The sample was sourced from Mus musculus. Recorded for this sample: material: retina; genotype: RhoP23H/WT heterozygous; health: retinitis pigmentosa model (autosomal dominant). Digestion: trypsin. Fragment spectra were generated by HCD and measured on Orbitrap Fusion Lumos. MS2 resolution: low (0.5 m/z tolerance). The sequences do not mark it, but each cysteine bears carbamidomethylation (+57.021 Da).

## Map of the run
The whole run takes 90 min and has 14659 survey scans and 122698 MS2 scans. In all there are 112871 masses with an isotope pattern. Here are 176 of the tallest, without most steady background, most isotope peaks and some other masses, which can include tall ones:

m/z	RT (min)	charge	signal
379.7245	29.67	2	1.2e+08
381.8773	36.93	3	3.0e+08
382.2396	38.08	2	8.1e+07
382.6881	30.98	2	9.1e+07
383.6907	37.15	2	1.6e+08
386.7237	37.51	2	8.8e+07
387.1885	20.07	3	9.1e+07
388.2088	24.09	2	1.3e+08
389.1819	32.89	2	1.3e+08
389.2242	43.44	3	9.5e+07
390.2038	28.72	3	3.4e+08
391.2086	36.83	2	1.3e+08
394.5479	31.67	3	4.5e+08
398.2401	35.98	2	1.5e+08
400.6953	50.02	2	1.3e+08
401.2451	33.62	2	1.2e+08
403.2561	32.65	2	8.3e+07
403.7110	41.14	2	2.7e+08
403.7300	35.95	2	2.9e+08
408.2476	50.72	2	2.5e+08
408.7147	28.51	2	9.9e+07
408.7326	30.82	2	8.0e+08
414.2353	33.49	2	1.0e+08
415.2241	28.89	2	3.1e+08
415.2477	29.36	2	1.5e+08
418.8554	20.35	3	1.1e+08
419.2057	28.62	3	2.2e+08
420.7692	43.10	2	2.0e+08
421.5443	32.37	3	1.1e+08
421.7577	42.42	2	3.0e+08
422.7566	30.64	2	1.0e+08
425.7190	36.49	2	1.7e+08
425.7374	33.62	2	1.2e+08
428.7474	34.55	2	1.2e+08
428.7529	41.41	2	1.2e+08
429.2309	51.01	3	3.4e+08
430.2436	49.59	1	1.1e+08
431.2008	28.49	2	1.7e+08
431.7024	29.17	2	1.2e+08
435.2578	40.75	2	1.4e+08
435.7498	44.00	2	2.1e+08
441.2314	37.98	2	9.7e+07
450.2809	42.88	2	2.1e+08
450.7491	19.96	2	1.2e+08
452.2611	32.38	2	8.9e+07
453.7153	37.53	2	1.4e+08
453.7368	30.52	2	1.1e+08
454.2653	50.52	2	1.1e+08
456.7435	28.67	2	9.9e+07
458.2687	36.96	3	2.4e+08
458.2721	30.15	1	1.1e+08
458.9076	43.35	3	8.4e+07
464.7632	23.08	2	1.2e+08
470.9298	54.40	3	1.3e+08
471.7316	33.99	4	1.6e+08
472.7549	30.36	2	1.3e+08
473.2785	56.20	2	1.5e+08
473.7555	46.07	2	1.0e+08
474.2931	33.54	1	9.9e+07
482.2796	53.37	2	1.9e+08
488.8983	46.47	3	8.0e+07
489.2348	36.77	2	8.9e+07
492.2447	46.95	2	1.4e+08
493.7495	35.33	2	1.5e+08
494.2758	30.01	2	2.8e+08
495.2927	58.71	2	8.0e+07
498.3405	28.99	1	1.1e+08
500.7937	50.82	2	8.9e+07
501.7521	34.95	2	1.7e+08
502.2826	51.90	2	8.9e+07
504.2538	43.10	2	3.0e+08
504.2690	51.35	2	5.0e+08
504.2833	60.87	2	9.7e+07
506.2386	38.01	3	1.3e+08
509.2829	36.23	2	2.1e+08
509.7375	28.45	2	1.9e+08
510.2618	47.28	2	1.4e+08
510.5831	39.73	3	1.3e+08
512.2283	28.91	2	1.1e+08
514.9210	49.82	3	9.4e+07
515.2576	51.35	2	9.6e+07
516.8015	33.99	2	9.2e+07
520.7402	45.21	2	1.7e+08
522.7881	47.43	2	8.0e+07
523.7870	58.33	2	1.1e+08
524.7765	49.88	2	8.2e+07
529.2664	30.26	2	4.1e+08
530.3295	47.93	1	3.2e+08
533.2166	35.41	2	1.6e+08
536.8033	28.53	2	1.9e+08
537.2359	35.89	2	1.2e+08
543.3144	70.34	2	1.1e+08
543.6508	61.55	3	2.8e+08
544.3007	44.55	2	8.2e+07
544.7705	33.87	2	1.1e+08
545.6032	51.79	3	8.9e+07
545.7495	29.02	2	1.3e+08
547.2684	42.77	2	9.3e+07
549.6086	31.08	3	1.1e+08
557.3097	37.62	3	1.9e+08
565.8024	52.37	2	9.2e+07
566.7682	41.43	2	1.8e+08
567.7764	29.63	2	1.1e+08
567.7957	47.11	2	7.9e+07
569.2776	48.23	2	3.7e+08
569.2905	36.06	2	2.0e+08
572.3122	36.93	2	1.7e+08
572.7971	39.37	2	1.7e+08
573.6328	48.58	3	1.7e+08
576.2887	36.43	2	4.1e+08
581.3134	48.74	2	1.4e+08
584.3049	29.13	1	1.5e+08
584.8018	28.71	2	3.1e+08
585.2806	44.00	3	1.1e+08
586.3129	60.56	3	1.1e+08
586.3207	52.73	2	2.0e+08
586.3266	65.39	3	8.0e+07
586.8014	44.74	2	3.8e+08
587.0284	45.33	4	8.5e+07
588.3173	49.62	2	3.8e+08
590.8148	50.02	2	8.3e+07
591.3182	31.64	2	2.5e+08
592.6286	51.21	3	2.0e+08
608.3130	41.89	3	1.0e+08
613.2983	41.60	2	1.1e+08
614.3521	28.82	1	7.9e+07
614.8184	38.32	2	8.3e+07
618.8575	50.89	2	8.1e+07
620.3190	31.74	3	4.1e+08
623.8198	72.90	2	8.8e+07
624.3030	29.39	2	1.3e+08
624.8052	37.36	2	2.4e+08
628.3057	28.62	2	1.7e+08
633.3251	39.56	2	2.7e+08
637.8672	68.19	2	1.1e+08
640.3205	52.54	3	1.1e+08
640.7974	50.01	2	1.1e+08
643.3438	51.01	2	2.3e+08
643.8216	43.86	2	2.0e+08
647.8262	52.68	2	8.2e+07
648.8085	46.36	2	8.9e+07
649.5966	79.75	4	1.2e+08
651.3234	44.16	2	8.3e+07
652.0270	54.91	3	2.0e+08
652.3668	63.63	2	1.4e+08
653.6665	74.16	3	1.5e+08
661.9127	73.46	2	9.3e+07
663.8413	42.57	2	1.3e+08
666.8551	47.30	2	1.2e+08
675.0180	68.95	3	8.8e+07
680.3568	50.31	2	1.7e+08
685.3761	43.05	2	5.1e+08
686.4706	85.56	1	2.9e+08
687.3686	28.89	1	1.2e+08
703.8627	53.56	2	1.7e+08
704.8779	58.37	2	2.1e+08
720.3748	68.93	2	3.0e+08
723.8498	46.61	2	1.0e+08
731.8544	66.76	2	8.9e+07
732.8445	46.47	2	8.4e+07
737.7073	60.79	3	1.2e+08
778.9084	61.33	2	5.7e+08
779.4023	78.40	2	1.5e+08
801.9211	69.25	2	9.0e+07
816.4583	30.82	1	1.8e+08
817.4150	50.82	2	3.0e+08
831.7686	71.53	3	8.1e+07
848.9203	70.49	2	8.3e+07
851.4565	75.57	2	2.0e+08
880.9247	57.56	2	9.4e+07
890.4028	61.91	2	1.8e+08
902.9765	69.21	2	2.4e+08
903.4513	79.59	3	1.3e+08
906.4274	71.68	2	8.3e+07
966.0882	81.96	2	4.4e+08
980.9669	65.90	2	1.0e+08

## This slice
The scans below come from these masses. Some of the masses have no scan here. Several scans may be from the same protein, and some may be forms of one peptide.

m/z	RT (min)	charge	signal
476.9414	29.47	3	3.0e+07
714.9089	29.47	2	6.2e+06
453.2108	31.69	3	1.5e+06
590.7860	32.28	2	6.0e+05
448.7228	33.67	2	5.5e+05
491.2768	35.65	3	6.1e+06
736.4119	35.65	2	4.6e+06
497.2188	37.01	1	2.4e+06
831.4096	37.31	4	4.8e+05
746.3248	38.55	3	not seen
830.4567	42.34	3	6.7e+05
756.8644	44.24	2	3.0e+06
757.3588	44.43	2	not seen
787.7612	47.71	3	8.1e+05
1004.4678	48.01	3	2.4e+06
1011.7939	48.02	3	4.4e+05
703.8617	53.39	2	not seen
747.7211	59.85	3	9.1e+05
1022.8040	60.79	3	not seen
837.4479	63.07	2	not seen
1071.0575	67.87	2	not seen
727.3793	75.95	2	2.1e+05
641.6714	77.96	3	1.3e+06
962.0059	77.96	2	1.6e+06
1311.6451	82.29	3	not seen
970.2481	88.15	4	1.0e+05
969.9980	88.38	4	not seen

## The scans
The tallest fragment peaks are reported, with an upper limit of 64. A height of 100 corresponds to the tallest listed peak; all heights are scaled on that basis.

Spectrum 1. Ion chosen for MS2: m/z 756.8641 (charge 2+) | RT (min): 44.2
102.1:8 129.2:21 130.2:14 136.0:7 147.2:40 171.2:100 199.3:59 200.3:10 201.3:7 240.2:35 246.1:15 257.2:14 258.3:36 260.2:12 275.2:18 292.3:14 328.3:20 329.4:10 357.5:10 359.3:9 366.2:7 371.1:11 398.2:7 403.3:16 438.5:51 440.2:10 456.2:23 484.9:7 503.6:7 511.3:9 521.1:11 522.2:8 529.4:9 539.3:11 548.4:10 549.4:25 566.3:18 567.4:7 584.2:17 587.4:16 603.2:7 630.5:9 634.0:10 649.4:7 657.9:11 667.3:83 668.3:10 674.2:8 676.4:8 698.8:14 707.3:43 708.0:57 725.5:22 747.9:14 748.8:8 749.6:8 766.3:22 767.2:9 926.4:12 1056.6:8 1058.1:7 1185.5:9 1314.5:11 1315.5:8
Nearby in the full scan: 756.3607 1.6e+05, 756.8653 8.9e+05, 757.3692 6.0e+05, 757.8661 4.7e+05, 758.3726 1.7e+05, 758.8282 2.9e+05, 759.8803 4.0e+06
Sequences that fit:
- VVEQMCVTQYQK (99%)
From: Major prion protein (Prnp, P04925)
Assignments:
mz,ion
129.2,y1-18
136.0,imm. Y
147.2,y1
171.2,a2
199.3,b2
257.2,y2-18
258.3,y2-17
275.2,y2
328.3,b3
438.5,y3
456.2,b4
529.4,y8^2
548.4,y4-18
549.4,y4-17
566.3,y4
567.4,y4 iso1
587.4,b5
657.9,y10^2
667.3,y5
668.3,y5 iso1
707.3,y11^2
747.9,prec-18^2
766.3,y6
767.2,y6 iso1
926.4,y7
1185.5,y9
1314.5,y10
1315.5,y10 iso1

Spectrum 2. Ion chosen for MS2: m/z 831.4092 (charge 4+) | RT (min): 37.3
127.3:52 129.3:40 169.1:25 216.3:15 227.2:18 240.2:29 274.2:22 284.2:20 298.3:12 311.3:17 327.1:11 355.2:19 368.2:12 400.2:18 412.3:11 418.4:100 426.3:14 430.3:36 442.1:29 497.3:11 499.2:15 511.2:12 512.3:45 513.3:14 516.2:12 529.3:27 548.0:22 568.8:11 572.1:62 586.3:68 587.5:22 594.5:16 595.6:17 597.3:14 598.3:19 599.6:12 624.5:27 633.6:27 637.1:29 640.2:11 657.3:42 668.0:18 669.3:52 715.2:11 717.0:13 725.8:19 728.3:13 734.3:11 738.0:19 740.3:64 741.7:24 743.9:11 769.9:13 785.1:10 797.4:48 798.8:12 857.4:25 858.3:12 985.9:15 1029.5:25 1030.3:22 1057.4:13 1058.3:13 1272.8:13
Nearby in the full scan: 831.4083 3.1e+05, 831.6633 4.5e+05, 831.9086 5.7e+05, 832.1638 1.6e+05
Sequences that fit:
- KTEAPAAAGPEAK[+43.0058]SDAAPAASDSKPSSAEPAPSSK (85%)
From: Brain acid soluble protein 1 (Basp1, Q91XV3)
Assignments:
mz,ion
400.2,y4-18
412.3,b4-18
418.4,y4
430.3,b4
512.3,b11^2
529.3,y11^2
548.0,b12^2
572.1,y18^3
586.3,y6
587.5,y6 iso1
598.3,b6
633.6,b13^2
669.3,b7
715.2,y7
734.3,b15^2
740.3,b8
743.9,y23^3
769.9,b16^2
797.4,b9
857.4,y18^2
985.9,y21^2
1029.5,y22^2
1057.4,y11

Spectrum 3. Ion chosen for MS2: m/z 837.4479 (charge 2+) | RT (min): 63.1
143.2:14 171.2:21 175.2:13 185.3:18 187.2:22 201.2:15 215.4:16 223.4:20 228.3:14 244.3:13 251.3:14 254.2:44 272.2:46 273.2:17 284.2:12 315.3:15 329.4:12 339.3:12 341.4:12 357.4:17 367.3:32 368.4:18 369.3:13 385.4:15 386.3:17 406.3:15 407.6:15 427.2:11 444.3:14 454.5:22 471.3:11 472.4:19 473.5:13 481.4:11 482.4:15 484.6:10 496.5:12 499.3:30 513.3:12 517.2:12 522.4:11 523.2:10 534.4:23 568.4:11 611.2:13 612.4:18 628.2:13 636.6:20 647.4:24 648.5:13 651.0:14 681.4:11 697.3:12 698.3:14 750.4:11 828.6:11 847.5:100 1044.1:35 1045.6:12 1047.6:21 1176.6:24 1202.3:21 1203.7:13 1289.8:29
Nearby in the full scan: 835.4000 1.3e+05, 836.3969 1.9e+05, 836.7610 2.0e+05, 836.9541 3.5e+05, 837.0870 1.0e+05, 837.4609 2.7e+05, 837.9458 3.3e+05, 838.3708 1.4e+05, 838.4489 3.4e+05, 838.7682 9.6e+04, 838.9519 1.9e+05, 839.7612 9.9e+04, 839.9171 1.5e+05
Sequences that fit:
- AVTISGTPDAIIQ[+0.9840]CVK (25%)
- AVTISGTPDAIIQCVK with an M+1 precursor (15%)
Deamidation and a 13C precursor both add about 1 Da.
From: Poly(rC)-binding protein 3 (Pcbp3, P57722), if the peptide is right
Assignments, taking the likeliest candidate:
mz,ion
143.2,a2
171.2,b2
244.3,a3
254.2,b3-18
272.2,b3
357.4,a4
367.3,b4-18
385.4,b4
406.3,y3
444.3,a5
454.5,b5-18
472.4,b5
517.2,y4-18
612.4,b7-18
828.6,prec-18^2
1289.8,y12

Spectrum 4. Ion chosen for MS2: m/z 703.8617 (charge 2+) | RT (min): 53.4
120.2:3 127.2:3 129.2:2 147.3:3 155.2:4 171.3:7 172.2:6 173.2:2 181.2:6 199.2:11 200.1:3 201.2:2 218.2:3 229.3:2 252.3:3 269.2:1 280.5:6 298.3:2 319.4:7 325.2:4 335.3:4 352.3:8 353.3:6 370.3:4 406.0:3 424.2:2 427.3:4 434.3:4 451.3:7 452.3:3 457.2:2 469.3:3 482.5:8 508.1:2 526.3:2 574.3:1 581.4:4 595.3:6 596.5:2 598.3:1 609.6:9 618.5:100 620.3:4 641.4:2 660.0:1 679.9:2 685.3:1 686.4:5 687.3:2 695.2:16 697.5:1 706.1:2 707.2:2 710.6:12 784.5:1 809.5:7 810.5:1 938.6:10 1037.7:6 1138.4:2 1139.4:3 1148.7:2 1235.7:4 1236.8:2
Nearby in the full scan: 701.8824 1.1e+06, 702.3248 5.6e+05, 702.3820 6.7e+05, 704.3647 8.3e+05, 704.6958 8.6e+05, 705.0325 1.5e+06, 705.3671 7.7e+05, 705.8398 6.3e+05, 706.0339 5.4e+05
Sequences that fit:
- GNPTVEVDLYTAK (99%)
From: Alpha-enolase (Eno1, P17182) (or a close relative)
Assignments:
mz,ion
129.2,y1-18
147.3,y1
155.2,b2-17
218.2,y2
252.3,b3-17
319.4,y3
352.3,b4-18
370.3,b4
451.3,b5-18
469.3,b5
482.5,y4
581.4,b6-17
595.3,y5
596.5,y5 iso1
609.6,y11-18^2
618.5,y11^2
695.2,prec-18^2
697.5,b7
710.6,y6
809.5,y7
810.5,y7 iso1
938.6,y8
1037.7,y9
1235.7,y11
1236.8,y11 iso1

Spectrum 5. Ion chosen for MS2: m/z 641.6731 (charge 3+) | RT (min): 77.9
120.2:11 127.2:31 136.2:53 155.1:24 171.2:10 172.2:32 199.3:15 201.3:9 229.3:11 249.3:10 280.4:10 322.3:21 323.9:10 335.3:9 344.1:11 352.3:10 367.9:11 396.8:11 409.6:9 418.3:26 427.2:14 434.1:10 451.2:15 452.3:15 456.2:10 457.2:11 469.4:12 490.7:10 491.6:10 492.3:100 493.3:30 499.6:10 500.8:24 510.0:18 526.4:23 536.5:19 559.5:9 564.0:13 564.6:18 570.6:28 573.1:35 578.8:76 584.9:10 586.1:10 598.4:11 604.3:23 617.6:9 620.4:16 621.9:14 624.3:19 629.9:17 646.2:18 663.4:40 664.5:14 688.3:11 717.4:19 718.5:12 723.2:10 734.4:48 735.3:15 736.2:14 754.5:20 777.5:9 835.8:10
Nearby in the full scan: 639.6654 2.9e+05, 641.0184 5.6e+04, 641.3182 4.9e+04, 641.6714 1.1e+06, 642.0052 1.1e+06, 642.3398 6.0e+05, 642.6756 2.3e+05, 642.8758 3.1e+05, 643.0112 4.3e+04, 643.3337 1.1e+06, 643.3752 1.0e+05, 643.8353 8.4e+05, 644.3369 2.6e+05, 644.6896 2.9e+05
Relative to scan 4, the neutral mass is about 516.29 Da heavier. Shared peaks include scan 4's b5. Moved by the same mass: that scan's y1 to 663.4 (y5 here), y2 to 734.4 (y6 here).
Sequences that fit:
- GNPTVEVDLYTAK[+43.0058]GLFR (90%)
From: Alpha-enolase (Eno1, P17182) (or a close relative)
Assignments:
mz,ion
120.2,imm. F
136.2,imm. Y
172.2,b2
322.3,y2
418.3,y7^2 or y3-17
451.2,b5-18
452.3,b5-17
469.4,b5
492.3,y4
493.3,y4 iso1
598.4,b6
663.4,y5
664.5,y5 iso1
734.4,y6
735.3,y6 iso1
777.5,y13^2

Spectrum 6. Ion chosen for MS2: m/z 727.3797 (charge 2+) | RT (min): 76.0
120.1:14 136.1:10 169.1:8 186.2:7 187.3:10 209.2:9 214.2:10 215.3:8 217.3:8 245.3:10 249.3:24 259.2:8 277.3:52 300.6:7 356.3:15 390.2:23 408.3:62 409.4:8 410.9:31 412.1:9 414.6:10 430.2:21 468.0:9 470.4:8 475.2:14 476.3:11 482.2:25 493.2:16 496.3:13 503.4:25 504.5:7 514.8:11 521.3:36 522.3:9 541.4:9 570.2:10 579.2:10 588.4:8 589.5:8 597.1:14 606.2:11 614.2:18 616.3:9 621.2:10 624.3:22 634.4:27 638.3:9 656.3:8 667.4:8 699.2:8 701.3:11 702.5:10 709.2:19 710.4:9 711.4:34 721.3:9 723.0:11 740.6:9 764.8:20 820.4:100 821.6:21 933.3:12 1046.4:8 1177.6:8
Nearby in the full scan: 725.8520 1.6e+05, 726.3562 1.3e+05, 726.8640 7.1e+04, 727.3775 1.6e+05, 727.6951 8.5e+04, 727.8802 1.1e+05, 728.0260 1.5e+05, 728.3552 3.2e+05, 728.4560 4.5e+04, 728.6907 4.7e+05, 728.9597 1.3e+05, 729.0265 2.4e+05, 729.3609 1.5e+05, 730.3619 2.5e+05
Sequences that fit:
- EFMILPVGASSFR (99%)
From: Alpha-enolase (Eno1, P17182)
Assignments:
mz,ion
120.1,imm. F
249.3,a2
259.2,b2-18
277.3,b2
390.2,b3-18
408.3,b3
410.9,y8^2
493.2,a4
496.3,y4
503.4,b4-18
504.5,b4-18 iso1
521.3,b4
522.3,b4 iso1
589.5,y11^2
606.2,a5 or y6-18
616.3,b5-18
624.3,y6
634.4,b5
820.4,y8
821.6,y8 iso1
933.3,y9
1046.4,y10
1177.6,y11

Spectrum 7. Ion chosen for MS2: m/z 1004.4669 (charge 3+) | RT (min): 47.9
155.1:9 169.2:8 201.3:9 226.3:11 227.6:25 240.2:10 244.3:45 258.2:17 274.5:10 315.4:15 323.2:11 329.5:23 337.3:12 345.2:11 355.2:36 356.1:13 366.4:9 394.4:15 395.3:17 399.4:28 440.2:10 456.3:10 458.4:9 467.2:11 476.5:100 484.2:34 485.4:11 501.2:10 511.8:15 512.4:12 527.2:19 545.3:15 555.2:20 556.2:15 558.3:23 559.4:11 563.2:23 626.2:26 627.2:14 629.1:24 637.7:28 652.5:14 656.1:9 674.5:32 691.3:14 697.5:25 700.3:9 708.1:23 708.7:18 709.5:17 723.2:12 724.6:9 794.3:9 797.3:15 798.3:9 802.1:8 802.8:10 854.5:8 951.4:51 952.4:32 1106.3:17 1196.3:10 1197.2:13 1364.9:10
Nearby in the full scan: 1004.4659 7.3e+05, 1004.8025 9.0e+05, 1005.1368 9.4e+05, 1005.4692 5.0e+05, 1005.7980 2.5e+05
Sequences that fit:
- SEGAAEEQPEPAPAPEQEAAAPGPAAGGEAPK (99%)
From: Brain acid soluble protein 1 (Basp1, Q91XV3)
Assignments:
mz,ion
226.3,y2-18
244.3,y2
315.4,y3 or y7^2
345.2,b4
399.4,y9^2
476.5,y11^2
484.2,y5-17
485.4,y5-17 iso1
501.2,y5
511.8,y12^2
527.2,b6-18
545.3,b6
558.3,y6
559.4,y6 iso1
674.5,b7
700.3,y8
797.3,y9
798.3,y9 iso1
854.5,y10
951.4,y11
952.4,y11 iso1

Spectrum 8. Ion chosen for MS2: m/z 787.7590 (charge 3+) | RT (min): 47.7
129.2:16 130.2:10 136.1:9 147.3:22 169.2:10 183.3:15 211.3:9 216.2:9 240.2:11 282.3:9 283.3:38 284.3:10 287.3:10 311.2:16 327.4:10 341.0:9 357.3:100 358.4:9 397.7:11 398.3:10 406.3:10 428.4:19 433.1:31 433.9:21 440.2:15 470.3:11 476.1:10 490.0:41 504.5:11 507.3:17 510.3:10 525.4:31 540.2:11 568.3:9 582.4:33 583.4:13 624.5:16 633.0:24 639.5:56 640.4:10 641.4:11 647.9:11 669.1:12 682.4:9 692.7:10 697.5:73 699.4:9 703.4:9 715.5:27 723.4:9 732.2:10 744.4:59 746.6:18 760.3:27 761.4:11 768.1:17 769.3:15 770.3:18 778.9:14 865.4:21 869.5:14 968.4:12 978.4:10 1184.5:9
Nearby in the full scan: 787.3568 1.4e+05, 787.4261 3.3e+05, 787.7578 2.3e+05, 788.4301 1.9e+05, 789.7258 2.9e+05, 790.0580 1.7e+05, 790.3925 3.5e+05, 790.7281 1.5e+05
Sequences that fit:
- SPRPTSAPAIAQSQVTEGPGAPIK with an M+1 precursor (85%)
From: Protein 4.1 (Epb41, P48193)
Assignments:
mz,ion
129.2,y1-18
147.3,y1
357.3,y3
358.4,y3 iso1
428.4,y4
433.1,b9^2
490.0,b10^2
525.4,b11^2
582.4,y6
583.4,y6 iso1
633.0,b13^2
639.5,y7
640.4,y7 iso1
697.5,b7
746.6,b15^2
865.4,b9
869.5,y9

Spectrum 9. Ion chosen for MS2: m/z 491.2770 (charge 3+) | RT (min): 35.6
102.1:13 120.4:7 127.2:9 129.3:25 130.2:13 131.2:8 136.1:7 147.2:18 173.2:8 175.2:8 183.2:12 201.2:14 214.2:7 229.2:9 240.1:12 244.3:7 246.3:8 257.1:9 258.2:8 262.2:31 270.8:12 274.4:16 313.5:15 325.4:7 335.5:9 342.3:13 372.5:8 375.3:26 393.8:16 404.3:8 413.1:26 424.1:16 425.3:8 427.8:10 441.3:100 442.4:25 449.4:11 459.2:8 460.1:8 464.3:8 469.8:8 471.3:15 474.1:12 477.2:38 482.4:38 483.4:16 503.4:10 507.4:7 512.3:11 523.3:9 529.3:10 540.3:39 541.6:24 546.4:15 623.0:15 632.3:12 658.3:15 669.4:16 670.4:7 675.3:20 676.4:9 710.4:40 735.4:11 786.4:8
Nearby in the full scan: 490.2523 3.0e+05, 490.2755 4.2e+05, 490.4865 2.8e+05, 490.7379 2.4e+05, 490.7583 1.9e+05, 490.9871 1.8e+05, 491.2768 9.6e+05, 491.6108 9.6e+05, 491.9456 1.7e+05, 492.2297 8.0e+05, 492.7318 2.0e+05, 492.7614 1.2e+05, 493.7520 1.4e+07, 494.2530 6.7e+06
Sequences that fit:
- KVNVVEQEK[+43.0058]IDK (90%)
From: Alpha-enolase (Eno1, P17182)
Assignments:
mz,ion
147.2,y1
244.3,y2-18
262.2,y2
270.8,b5^2
335.5,b6^2
342.3,b3
375.3,y3
441.3,b4
442.4,b4 iso1
507.4,y8-18^2
540.3,b5
546.4,y4
623.0,y10^2
669.4,b6
670.4,b6 iso1
786.4,y6-17

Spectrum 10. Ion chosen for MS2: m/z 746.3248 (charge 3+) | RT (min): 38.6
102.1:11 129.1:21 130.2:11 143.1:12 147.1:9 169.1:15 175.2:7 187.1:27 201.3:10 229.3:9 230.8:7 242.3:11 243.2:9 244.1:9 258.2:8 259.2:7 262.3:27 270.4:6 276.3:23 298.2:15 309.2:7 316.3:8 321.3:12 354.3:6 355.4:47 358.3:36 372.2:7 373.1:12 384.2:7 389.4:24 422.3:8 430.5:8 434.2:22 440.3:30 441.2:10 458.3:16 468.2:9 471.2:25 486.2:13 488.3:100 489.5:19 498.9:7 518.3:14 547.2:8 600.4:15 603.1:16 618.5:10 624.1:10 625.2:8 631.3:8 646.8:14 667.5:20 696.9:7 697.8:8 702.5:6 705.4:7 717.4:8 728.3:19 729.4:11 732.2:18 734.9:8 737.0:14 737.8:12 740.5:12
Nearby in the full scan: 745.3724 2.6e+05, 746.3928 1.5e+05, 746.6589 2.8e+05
Sequences that fit:
- EGEGIEECSGTEVKEDPESR (99%)
From: Protein 4.1 (Epb41, P48193)
Assignments:
mz,ion
102.1,a1
169.1,b2-18
175.2,y1
187.1,b2
262.3,y2
298.2,b3-18
316.3,b3
373.1,b4
468.2,b5-18
486.2,b5
488.3,y4
489.5,y4 iso1
624.1,y11^2
667.5,y12^2
732.2,y6
740.5,prec-18^3

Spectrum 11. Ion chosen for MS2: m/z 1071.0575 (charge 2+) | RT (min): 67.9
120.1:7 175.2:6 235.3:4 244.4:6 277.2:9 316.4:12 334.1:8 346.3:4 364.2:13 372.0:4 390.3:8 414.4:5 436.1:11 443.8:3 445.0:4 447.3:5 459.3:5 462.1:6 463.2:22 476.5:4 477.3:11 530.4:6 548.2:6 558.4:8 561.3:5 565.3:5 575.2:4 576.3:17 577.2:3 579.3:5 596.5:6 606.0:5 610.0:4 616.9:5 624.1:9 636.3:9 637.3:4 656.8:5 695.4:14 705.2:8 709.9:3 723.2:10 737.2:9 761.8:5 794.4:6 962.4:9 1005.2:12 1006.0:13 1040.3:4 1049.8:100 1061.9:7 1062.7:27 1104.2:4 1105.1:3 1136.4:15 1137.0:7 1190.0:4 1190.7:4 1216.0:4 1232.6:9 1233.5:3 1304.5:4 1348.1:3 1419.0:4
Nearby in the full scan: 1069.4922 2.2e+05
Sequences that fit:
- VSFELFADKVPK[+43.0058]TAENFR (65%)
- VSFELFADK[+43.0058]VPKTAENFR (20%)
The site of the modification is ambiguous.
From: Peptidyl-prolyl cis-trans isomerase A (Ppia, P17742)
Assignments, taking the likeliest candidate:
mz,ion
120.1,imm. F
175.2,y1
334.1,b3
436.1,y3
445.0,b4-18
463.2,b4
558.4,b5-18
565.3,y4
576.3,b5
577.2,b5 iso1
616.9,y10^2
636.3,y5
637.3,y5 iso1
695.4,a6
705.2,b6-18
709.9,y12^2
723.2,b6
737.2,y6
794.4,b7
1005.2,y8
1136.4,b10
1232.6,y10

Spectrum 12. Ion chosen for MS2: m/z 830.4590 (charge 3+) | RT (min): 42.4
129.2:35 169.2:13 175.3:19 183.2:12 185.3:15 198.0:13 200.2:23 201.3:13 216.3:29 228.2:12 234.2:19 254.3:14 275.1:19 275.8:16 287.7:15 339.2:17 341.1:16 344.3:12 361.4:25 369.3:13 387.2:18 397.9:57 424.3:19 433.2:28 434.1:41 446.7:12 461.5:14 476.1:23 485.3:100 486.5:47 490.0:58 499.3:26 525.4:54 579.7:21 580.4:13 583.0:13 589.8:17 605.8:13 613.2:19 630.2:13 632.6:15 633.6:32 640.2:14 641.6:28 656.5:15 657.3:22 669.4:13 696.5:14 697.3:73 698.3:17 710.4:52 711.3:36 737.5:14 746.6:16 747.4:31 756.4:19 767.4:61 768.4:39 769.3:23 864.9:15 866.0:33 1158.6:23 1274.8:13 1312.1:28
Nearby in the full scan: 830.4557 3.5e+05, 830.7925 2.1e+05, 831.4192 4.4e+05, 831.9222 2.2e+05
Sequences that fit:
- SPRPTSAPAIAQSQVTEGPGAPIKK with an M+1 precursor (85%)
From: Protein 4.1 (Epb41, P48193)
Assignments:
mz,ion
129.2,y1-18
275.1,y2
341.1,b3
397.9,b8^2
433.2,b9^2
485.3,y4
490.0,b10^2
499.3,y10^2
525.4,b11^2
580.4,b12-18^2
589.8,b12^2
613.2,y12^2 or y6
656.5,y13^2
697.3,b7 or b14^2
710.4,y7
737.5,b15-18^2
746.6,b15^2
756.4,y15^2
767.4,y8
768.4,y8 iso1

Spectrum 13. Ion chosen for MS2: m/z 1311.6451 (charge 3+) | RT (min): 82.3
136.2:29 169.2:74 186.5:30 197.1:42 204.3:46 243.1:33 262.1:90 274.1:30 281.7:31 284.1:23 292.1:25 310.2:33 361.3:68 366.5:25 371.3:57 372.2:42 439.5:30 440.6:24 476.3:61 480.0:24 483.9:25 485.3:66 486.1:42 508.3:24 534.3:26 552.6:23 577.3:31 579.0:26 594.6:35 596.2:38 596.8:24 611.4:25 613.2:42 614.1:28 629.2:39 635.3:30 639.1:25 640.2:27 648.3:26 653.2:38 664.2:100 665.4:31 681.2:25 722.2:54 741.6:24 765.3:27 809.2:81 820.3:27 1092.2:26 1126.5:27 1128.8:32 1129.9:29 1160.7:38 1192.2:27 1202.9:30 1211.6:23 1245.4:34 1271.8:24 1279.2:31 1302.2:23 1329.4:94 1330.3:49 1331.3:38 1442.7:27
Sequences that fit:
- AVLSGPAGGVVGYSTTTYQLEGGQPVIGFDMGGTSTDVSR with an M+1 precursor (85%)
From: 5-oxoprolinase (Oplah, Q8K010)
Assignments:
mz,ion
136.2,imm. Y
262.1,y2
284.1,b3
361.3,y3
371.3,b4
476.3,y4
577.3,y5
596.2,b7
635.3,b8-18
653.2,b8
664.2,y6
665.4,y6 iso1
765.3,y7
809.2,b10
1126.5,y22^2
1245.4,b26^2
1302.2,b27^2
1329.4,y13
1330.3,y13 iso1
1442.7,y14

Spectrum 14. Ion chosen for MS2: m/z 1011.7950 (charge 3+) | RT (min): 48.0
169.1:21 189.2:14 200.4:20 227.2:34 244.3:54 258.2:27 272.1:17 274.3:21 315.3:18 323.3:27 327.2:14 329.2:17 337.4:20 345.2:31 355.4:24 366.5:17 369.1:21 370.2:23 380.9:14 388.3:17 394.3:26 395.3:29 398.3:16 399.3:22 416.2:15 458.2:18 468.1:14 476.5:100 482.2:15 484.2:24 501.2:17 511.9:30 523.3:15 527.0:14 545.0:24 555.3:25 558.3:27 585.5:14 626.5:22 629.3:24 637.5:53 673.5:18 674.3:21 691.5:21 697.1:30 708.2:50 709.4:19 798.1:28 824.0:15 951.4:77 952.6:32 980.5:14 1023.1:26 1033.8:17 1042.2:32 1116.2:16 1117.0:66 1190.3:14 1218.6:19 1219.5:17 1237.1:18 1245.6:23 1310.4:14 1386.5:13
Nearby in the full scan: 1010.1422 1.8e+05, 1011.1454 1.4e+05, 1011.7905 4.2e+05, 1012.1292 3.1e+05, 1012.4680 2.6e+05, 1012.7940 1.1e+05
Sequences that fit: unidentified

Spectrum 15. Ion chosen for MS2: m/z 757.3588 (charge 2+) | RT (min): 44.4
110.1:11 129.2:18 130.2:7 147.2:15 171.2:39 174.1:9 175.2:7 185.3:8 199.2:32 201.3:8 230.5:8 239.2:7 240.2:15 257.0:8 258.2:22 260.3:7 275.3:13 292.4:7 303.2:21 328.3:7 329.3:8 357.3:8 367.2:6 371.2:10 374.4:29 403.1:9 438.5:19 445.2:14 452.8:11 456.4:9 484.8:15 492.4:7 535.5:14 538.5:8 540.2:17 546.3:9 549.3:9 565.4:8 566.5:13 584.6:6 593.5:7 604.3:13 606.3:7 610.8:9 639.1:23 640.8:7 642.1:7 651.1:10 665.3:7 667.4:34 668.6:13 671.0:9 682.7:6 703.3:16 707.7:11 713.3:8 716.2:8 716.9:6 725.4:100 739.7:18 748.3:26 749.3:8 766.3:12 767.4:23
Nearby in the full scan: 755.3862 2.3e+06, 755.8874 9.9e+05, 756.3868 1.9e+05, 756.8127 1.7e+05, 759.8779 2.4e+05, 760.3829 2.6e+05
Sequences that fit:
- VVEQMCVTQYQK with an M+1 precursor (45%)
- VVEQ[+0.9840]MCVTQYQK (25%)
- VVEQMCVTQ[+0.9840]YQK (10%)
From: Major prion protein (Prnp, P04925), if the peptide is right
Assignments, taking the likeliest candidate:
mz,ion
129.2,y1-18
147.2,y1
171.2,a2
199.2,b2
258.2,y2-17
275.3,y2
328.3,b3
456.4,b4
593.5,y9^2
667.4,y5
668.6,y5 iso1
766.3,y6

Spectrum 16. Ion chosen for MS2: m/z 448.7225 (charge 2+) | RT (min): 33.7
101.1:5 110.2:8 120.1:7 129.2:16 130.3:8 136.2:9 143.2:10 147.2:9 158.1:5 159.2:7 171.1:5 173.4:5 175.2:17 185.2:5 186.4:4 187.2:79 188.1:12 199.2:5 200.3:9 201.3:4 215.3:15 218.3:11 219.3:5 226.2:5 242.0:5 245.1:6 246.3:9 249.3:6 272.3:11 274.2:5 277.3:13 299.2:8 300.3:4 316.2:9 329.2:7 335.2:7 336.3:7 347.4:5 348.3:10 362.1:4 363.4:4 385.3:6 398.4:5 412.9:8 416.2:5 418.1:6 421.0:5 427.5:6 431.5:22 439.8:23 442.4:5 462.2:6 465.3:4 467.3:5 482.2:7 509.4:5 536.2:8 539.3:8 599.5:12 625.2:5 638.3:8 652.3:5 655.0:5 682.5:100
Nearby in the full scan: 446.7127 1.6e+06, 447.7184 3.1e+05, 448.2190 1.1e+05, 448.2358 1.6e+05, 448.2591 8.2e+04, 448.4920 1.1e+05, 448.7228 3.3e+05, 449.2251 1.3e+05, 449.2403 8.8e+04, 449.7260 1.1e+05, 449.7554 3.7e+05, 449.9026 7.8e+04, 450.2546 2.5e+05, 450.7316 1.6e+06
Sequences that fit:
- TLGYDEAK (99%)
From: Espin (Espn, Q9ET47)
Assignments:
mz,ion
129.2,y1-18
136.2,imm. Y
147.2,y1
187.2,a2
200.3,y2-18
215.3,b2
218.3,y2
272.3,b3
347.4,y3
439.8,prec-18^2
682.5,y6

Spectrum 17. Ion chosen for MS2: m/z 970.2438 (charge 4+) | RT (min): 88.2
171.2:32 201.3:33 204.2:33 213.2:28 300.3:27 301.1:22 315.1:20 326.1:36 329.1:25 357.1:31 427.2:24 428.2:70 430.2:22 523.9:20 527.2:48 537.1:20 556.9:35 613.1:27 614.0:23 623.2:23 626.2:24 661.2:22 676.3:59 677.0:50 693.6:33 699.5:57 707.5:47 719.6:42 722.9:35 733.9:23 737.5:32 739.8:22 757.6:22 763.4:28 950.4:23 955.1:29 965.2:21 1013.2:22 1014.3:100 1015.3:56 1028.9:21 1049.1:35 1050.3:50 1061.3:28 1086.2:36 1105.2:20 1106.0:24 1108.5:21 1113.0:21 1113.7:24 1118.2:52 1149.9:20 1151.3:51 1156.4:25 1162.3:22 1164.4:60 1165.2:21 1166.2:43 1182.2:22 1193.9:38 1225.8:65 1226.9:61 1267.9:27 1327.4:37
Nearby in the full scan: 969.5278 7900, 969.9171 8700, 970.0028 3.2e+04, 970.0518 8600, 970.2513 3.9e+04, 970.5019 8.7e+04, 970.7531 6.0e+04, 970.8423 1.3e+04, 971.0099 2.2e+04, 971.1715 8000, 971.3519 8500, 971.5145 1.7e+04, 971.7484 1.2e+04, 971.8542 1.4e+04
Sequences that fit:
- VAEQVGIDKGDIPDLTQAPSSLMETLEQHLNTLEGK with an M+1 precursor (65%)
- VAEQVGIDKGDIPDLTQAPSSLMETLEQ[+0.9840]HLNTLEGK (10%)
- VAEQVGIDKGDIPDLTQ[+0.9840]APSSLMETLEQHLNTLEGK (5%)
From: Clathrin coat assembly protein AP180 (Snap91, Q61548)
Assignments, taking the likeliest candidate:
mz,ion
171.2,b2
204.2,y2
300.3,b3
315.1,y3-18
428.2,b4
527.2,b5
556.9,b11^2
661.2,y6
719.6,b14^2
1014.3,y18^2
1113.7,y20^2
1118.2,b22^2
1164.4,y21^2
1225.8,b12
1226.9,b12 iso1

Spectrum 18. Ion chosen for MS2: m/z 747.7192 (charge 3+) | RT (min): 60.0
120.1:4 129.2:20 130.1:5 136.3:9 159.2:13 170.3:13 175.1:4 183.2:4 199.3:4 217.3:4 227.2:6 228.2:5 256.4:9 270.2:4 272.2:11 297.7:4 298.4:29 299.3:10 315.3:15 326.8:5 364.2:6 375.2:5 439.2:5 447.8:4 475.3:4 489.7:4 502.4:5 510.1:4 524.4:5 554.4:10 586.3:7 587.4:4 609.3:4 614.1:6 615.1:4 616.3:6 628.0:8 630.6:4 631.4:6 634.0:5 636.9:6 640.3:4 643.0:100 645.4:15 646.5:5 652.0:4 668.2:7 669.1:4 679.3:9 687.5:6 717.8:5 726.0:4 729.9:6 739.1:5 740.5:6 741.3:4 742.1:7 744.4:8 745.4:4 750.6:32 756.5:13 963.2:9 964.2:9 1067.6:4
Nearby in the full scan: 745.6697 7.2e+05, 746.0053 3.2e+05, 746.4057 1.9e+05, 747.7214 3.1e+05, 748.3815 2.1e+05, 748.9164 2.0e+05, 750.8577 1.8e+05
Sequences that fit:
- WKPPMIDNPN[+0.9840]YQGIWKPR (50%)
- WKPPMIDNPNYQGIWKPR with an M+1 precursor (35%)
- WKPPMIDNPNYQ[+0.9840]GIWKPR (10%)
From: Calnexin (Canx, P35564)
Assignments, taking the likeliest candidate:
mz,ion
136.3,imm. Y
159.2,imm. W
175.1,y1
272.2,y2
298.4,b2-17
315.3,b2
586.3,y4
630.6,y10^2
640.3,b5
643.0,y16^3
679.3,b11^2
687.5,y11^2
756.5,y6

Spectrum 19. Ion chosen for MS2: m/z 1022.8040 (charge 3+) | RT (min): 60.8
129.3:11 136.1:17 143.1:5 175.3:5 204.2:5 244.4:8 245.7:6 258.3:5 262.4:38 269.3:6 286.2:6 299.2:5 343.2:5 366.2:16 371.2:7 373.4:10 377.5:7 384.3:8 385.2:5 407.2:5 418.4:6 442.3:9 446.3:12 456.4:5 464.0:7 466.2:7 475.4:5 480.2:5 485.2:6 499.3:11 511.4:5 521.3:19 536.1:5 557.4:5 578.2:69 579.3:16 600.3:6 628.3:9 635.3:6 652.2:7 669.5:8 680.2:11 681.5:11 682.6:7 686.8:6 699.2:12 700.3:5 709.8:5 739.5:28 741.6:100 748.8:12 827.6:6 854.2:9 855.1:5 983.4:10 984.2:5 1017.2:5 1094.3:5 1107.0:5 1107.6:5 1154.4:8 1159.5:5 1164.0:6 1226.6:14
Sequences that fit:
- KAALDEAQGVGLDSTGYYDQEIYGGSDSR with an M+1 precursor (50%)
- KAALDEAQ[+0.9840]GVGLDSTGYYDQEIYGGSDSR (25%)
Deamidation and a 13C precursor both add about 1 Da.
From: Splicing factor 3B subunit 1 (Sf3b1, Q99NB9), if the peptide is right
Assignments, taking the likeliest candidate:
mz,ion
136.1,imm. Y
175.3,y1
262.4,y2
366.2,b4-18
371.2,y7^2
384.3,b4
446.3,y4-18
499.3,b5
521.3,y5
578.2,y6
579.3,y6 iso1
628.3,b6
669.5,b14-18^2
681.5,b7-18
699.2,b7
700.3,b7 iso1
741.6,y7
748.8,b16-18^2 or b16-17^2
827.6,b8
854.2,y8
855.1,y8 iso1
983.4,y9 or b10
1226.6,y11

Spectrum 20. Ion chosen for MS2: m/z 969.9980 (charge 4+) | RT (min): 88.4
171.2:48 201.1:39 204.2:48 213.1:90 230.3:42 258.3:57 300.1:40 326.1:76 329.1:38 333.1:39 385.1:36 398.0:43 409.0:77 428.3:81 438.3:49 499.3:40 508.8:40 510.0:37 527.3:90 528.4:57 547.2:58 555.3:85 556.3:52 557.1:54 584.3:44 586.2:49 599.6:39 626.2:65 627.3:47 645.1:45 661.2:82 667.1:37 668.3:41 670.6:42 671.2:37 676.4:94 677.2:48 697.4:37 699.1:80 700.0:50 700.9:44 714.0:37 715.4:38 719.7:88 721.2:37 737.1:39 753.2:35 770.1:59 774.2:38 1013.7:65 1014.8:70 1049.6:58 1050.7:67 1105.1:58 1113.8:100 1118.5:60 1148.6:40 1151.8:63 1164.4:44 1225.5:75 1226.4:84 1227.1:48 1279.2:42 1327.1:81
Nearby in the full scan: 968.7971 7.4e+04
Sequences that fit:
- VAEQVGIDKGDIPDLTQAPSSLMETLEQHLNTLEGK (99%)
From: Clathrin coat assembly protein AP180 (Snap91, Q61548)
Assignments:
mz,ion
171.2,b2
204.2,y2
300.1,b3
333.1,y3
428.3,b4
527.3,b5
547.2,y5
584.3,b6
661.2,y6
697.4,b7
774.2,y7
1049.6,y19^2
1113.8,y20^2
1118.5,b22^2
1164.4,y21^2
1225.5,b12 or b34^3
1327.1,y24^2

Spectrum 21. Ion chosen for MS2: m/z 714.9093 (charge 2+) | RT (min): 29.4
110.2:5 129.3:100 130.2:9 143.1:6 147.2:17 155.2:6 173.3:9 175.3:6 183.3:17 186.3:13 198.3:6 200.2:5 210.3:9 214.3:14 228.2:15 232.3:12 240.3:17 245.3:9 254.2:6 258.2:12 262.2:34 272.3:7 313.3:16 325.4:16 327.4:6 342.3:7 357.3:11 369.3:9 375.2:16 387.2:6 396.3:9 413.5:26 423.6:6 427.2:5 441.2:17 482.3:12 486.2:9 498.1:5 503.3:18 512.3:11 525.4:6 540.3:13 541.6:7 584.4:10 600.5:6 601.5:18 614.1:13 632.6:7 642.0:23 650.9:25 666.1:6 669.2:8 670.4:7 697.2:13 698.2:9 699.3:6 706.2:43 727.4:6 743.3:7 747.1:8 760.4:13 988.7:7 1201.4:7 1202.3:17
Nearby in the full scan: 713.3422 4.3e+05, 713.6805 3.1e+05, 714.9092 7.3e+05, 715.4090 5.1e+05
Relative to scan 9, the neutral mass is about 43.01 Da lighter. Recurring here: scan 9's b3, b4, b5, b6, y1, y2 and y3. Moved by the same mass, divided by the ion's charge: scan 9's y4 to 503.3, y10^2 to 601.5.
Sequences that fit:
- KVNVVEQEKIDK (99%)
From: Alpha-enolase (Eno1, P17182)
Assignments:
mz,ion
129.3,y1-18
147.2,y1
200.2,a2
210.3,b2-18
228.2,b2
262.2,y2
325.4,b3-17
342.3,b3
357.3,y3-18
375.2,y3
441.2,b4
503.3,y4
512.3,a5
540.3,b5
584.4,b10^2
601.5,y10^2
642.0,b11^2 or y11-18^2
650.9,y11^2
669.2,b6
706.2,prec-18^2
743.3,y6-17
760.4,y6
988.7,y8

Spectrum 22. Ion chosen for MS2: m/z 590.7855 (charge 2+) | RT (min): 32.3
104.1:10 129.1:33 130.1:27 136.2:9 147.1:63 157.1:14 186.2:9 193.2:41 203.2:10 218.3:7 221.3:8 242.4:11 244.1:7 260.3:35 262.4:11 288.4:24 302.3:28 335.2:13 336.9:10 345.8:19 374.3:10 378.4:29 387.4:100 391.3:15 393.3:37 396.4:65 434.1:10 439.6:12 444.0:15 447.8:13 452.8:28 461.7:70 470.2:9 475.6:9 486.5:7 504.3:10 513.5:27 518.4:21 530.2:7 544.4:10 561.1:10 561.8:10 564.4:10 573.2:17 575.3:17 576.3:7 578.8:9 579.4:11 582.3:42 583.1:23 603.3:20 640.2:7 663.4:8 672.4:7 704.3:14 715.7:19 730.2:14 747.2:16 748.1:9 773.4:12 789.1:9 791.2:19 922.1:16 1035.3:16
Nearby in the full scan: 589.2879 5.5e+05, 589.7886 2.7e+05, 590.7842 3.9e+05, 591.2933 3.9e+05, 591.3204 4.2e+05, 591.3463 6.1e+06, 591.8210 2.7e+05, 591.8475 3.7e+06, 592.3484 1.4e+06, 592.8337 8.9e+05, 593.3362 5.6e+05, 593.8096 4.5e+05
Sequences that fit:
- GYNVNDEK[+43.0058]AK (80%)
From: Brain acid soluble protein 1 (Basp1, Q91XV3), if the peptide is right
Assignments:
mz,ion
129.1,y1-18
136.2,imm. Y
147.1,y1
193.2,a2
203.2,b2-18
218.3,y2
221.3,b2
335.2,b3
374.3,y6^2
434.1,b4
518.4,y4
530.2,b5-18
582.3,prec-18^2
663.4,b6
747.2,y6
748.1,y6 iso1

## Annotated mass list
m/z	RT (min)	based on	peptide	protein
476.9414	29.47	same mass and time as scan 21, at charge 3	KVNVVEQEKIDK	Eno1
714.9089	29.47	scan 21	KVNVVEQEKIDK	Eno1
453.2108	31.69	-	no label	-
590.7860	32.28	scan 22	GYNVNDEK[+43.0058]AK (uncertain)	Basp1, if the peptide is right
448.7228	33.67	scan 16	TLGYDEAK	Espn
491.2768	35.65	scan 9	KVNVVEQEK[+43.0058]IDK	Eno1
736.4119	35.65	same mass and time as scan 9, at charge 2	KVNVVEQEK[+43.0058]IDK	Eno1
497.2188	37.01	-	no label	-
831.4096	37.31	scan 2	KTEAPAAAGPEAK[+43.0058]SDAAPAASDSKPSSAEPAPSSK	Basp1
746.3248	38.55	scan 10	EGEGIEECSGTEVKEDPESR	Epb41
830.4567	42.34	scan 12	SPRPTSAPAIAQSQVTEGPGAPIKK with an M+1 precursor	Epb41
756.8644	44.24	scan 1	VVEQMCVTQYQK	Prnp
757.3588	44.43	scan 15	VVEQMCVTQYQK with an M+1 precursor (only a guess)	Prnp, if the peptide is right
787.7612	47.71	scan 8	SPRPTSAPAIAQSQVTEGPGAPIK with an M+1 precursor	Epb41
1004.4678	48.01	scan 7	SEGAAEEQPEPAPAPEQEAAAPGPAAGGEAPK	Basp1
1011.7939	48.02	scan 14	no label	-
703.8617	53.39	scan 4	GNPTVEVDLYTAK	Eno1 (or a close relative)
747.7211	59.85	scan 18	WKPPMIDNPN[+0.9840]YQGIWKPR (modification uncertain)	Canx
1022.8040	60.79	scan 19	KAALDEAQGVGLDSTGYYDQEIYGGSDSR with an M+1 precursor (uncertain)	Sf3b1, if the peptide is right
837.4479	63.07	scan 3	AVTISGTPDAIIQ[+0.9840]CVK (only a guess)	Pcbp3, if the peptide is right
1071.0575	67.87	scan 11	VSFELFADKVPK[+43.0058]TAENFR (site uncertain)	Ppia
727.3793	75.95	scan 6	EFMILPVGASSFR	Eno1
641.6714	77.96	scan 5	GNPTVEVDLYTAK[+43.0058]GLFR	Eno1 (or a close relative)
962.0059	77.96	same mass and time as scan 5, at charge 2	GNPTVEVDLYTAK[+43.0058]GLFR	Eno1 (or a close relative)
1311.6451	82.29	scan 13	AVLSGPAGGVVGYSTTTYQLEGGQPVIGFDMGGTSTDVSR with an M+1 precursor	Oplah
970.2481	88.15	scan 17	VAEQVGIDKGDIPDLTQAPSSLMETLEQHLNTLEGK with an M+1 precursor (modification uncertain)	Snap91
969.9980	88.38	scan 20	VAEQVGIDKGDIPDLTQAPSSLMETLEQHLNTLEGK	Snap91

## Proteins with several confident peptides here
- Scans 2 and 7: 2 peptides of Brain acid soluble protein 1 (Basp1, Q91XV3). These scans cover residues 92-123 and 147-181 of its 226 residues. Scan 22 may belong here too.
- Scans 4, 5, 6, 9 and 21: 4 peptides of Alpha-enolase (Eno1, P17182). These scans cover residues 16-32, 81-92 and 167-179 of its 434 residues. 2 of the peptides could also come from a close relative.
- Scans 8, 10 and 12: 3 peptides of Protein 4.1 (Epb41, P48193). These scans cover residues 174-193 and 556-580 of its 858 residues.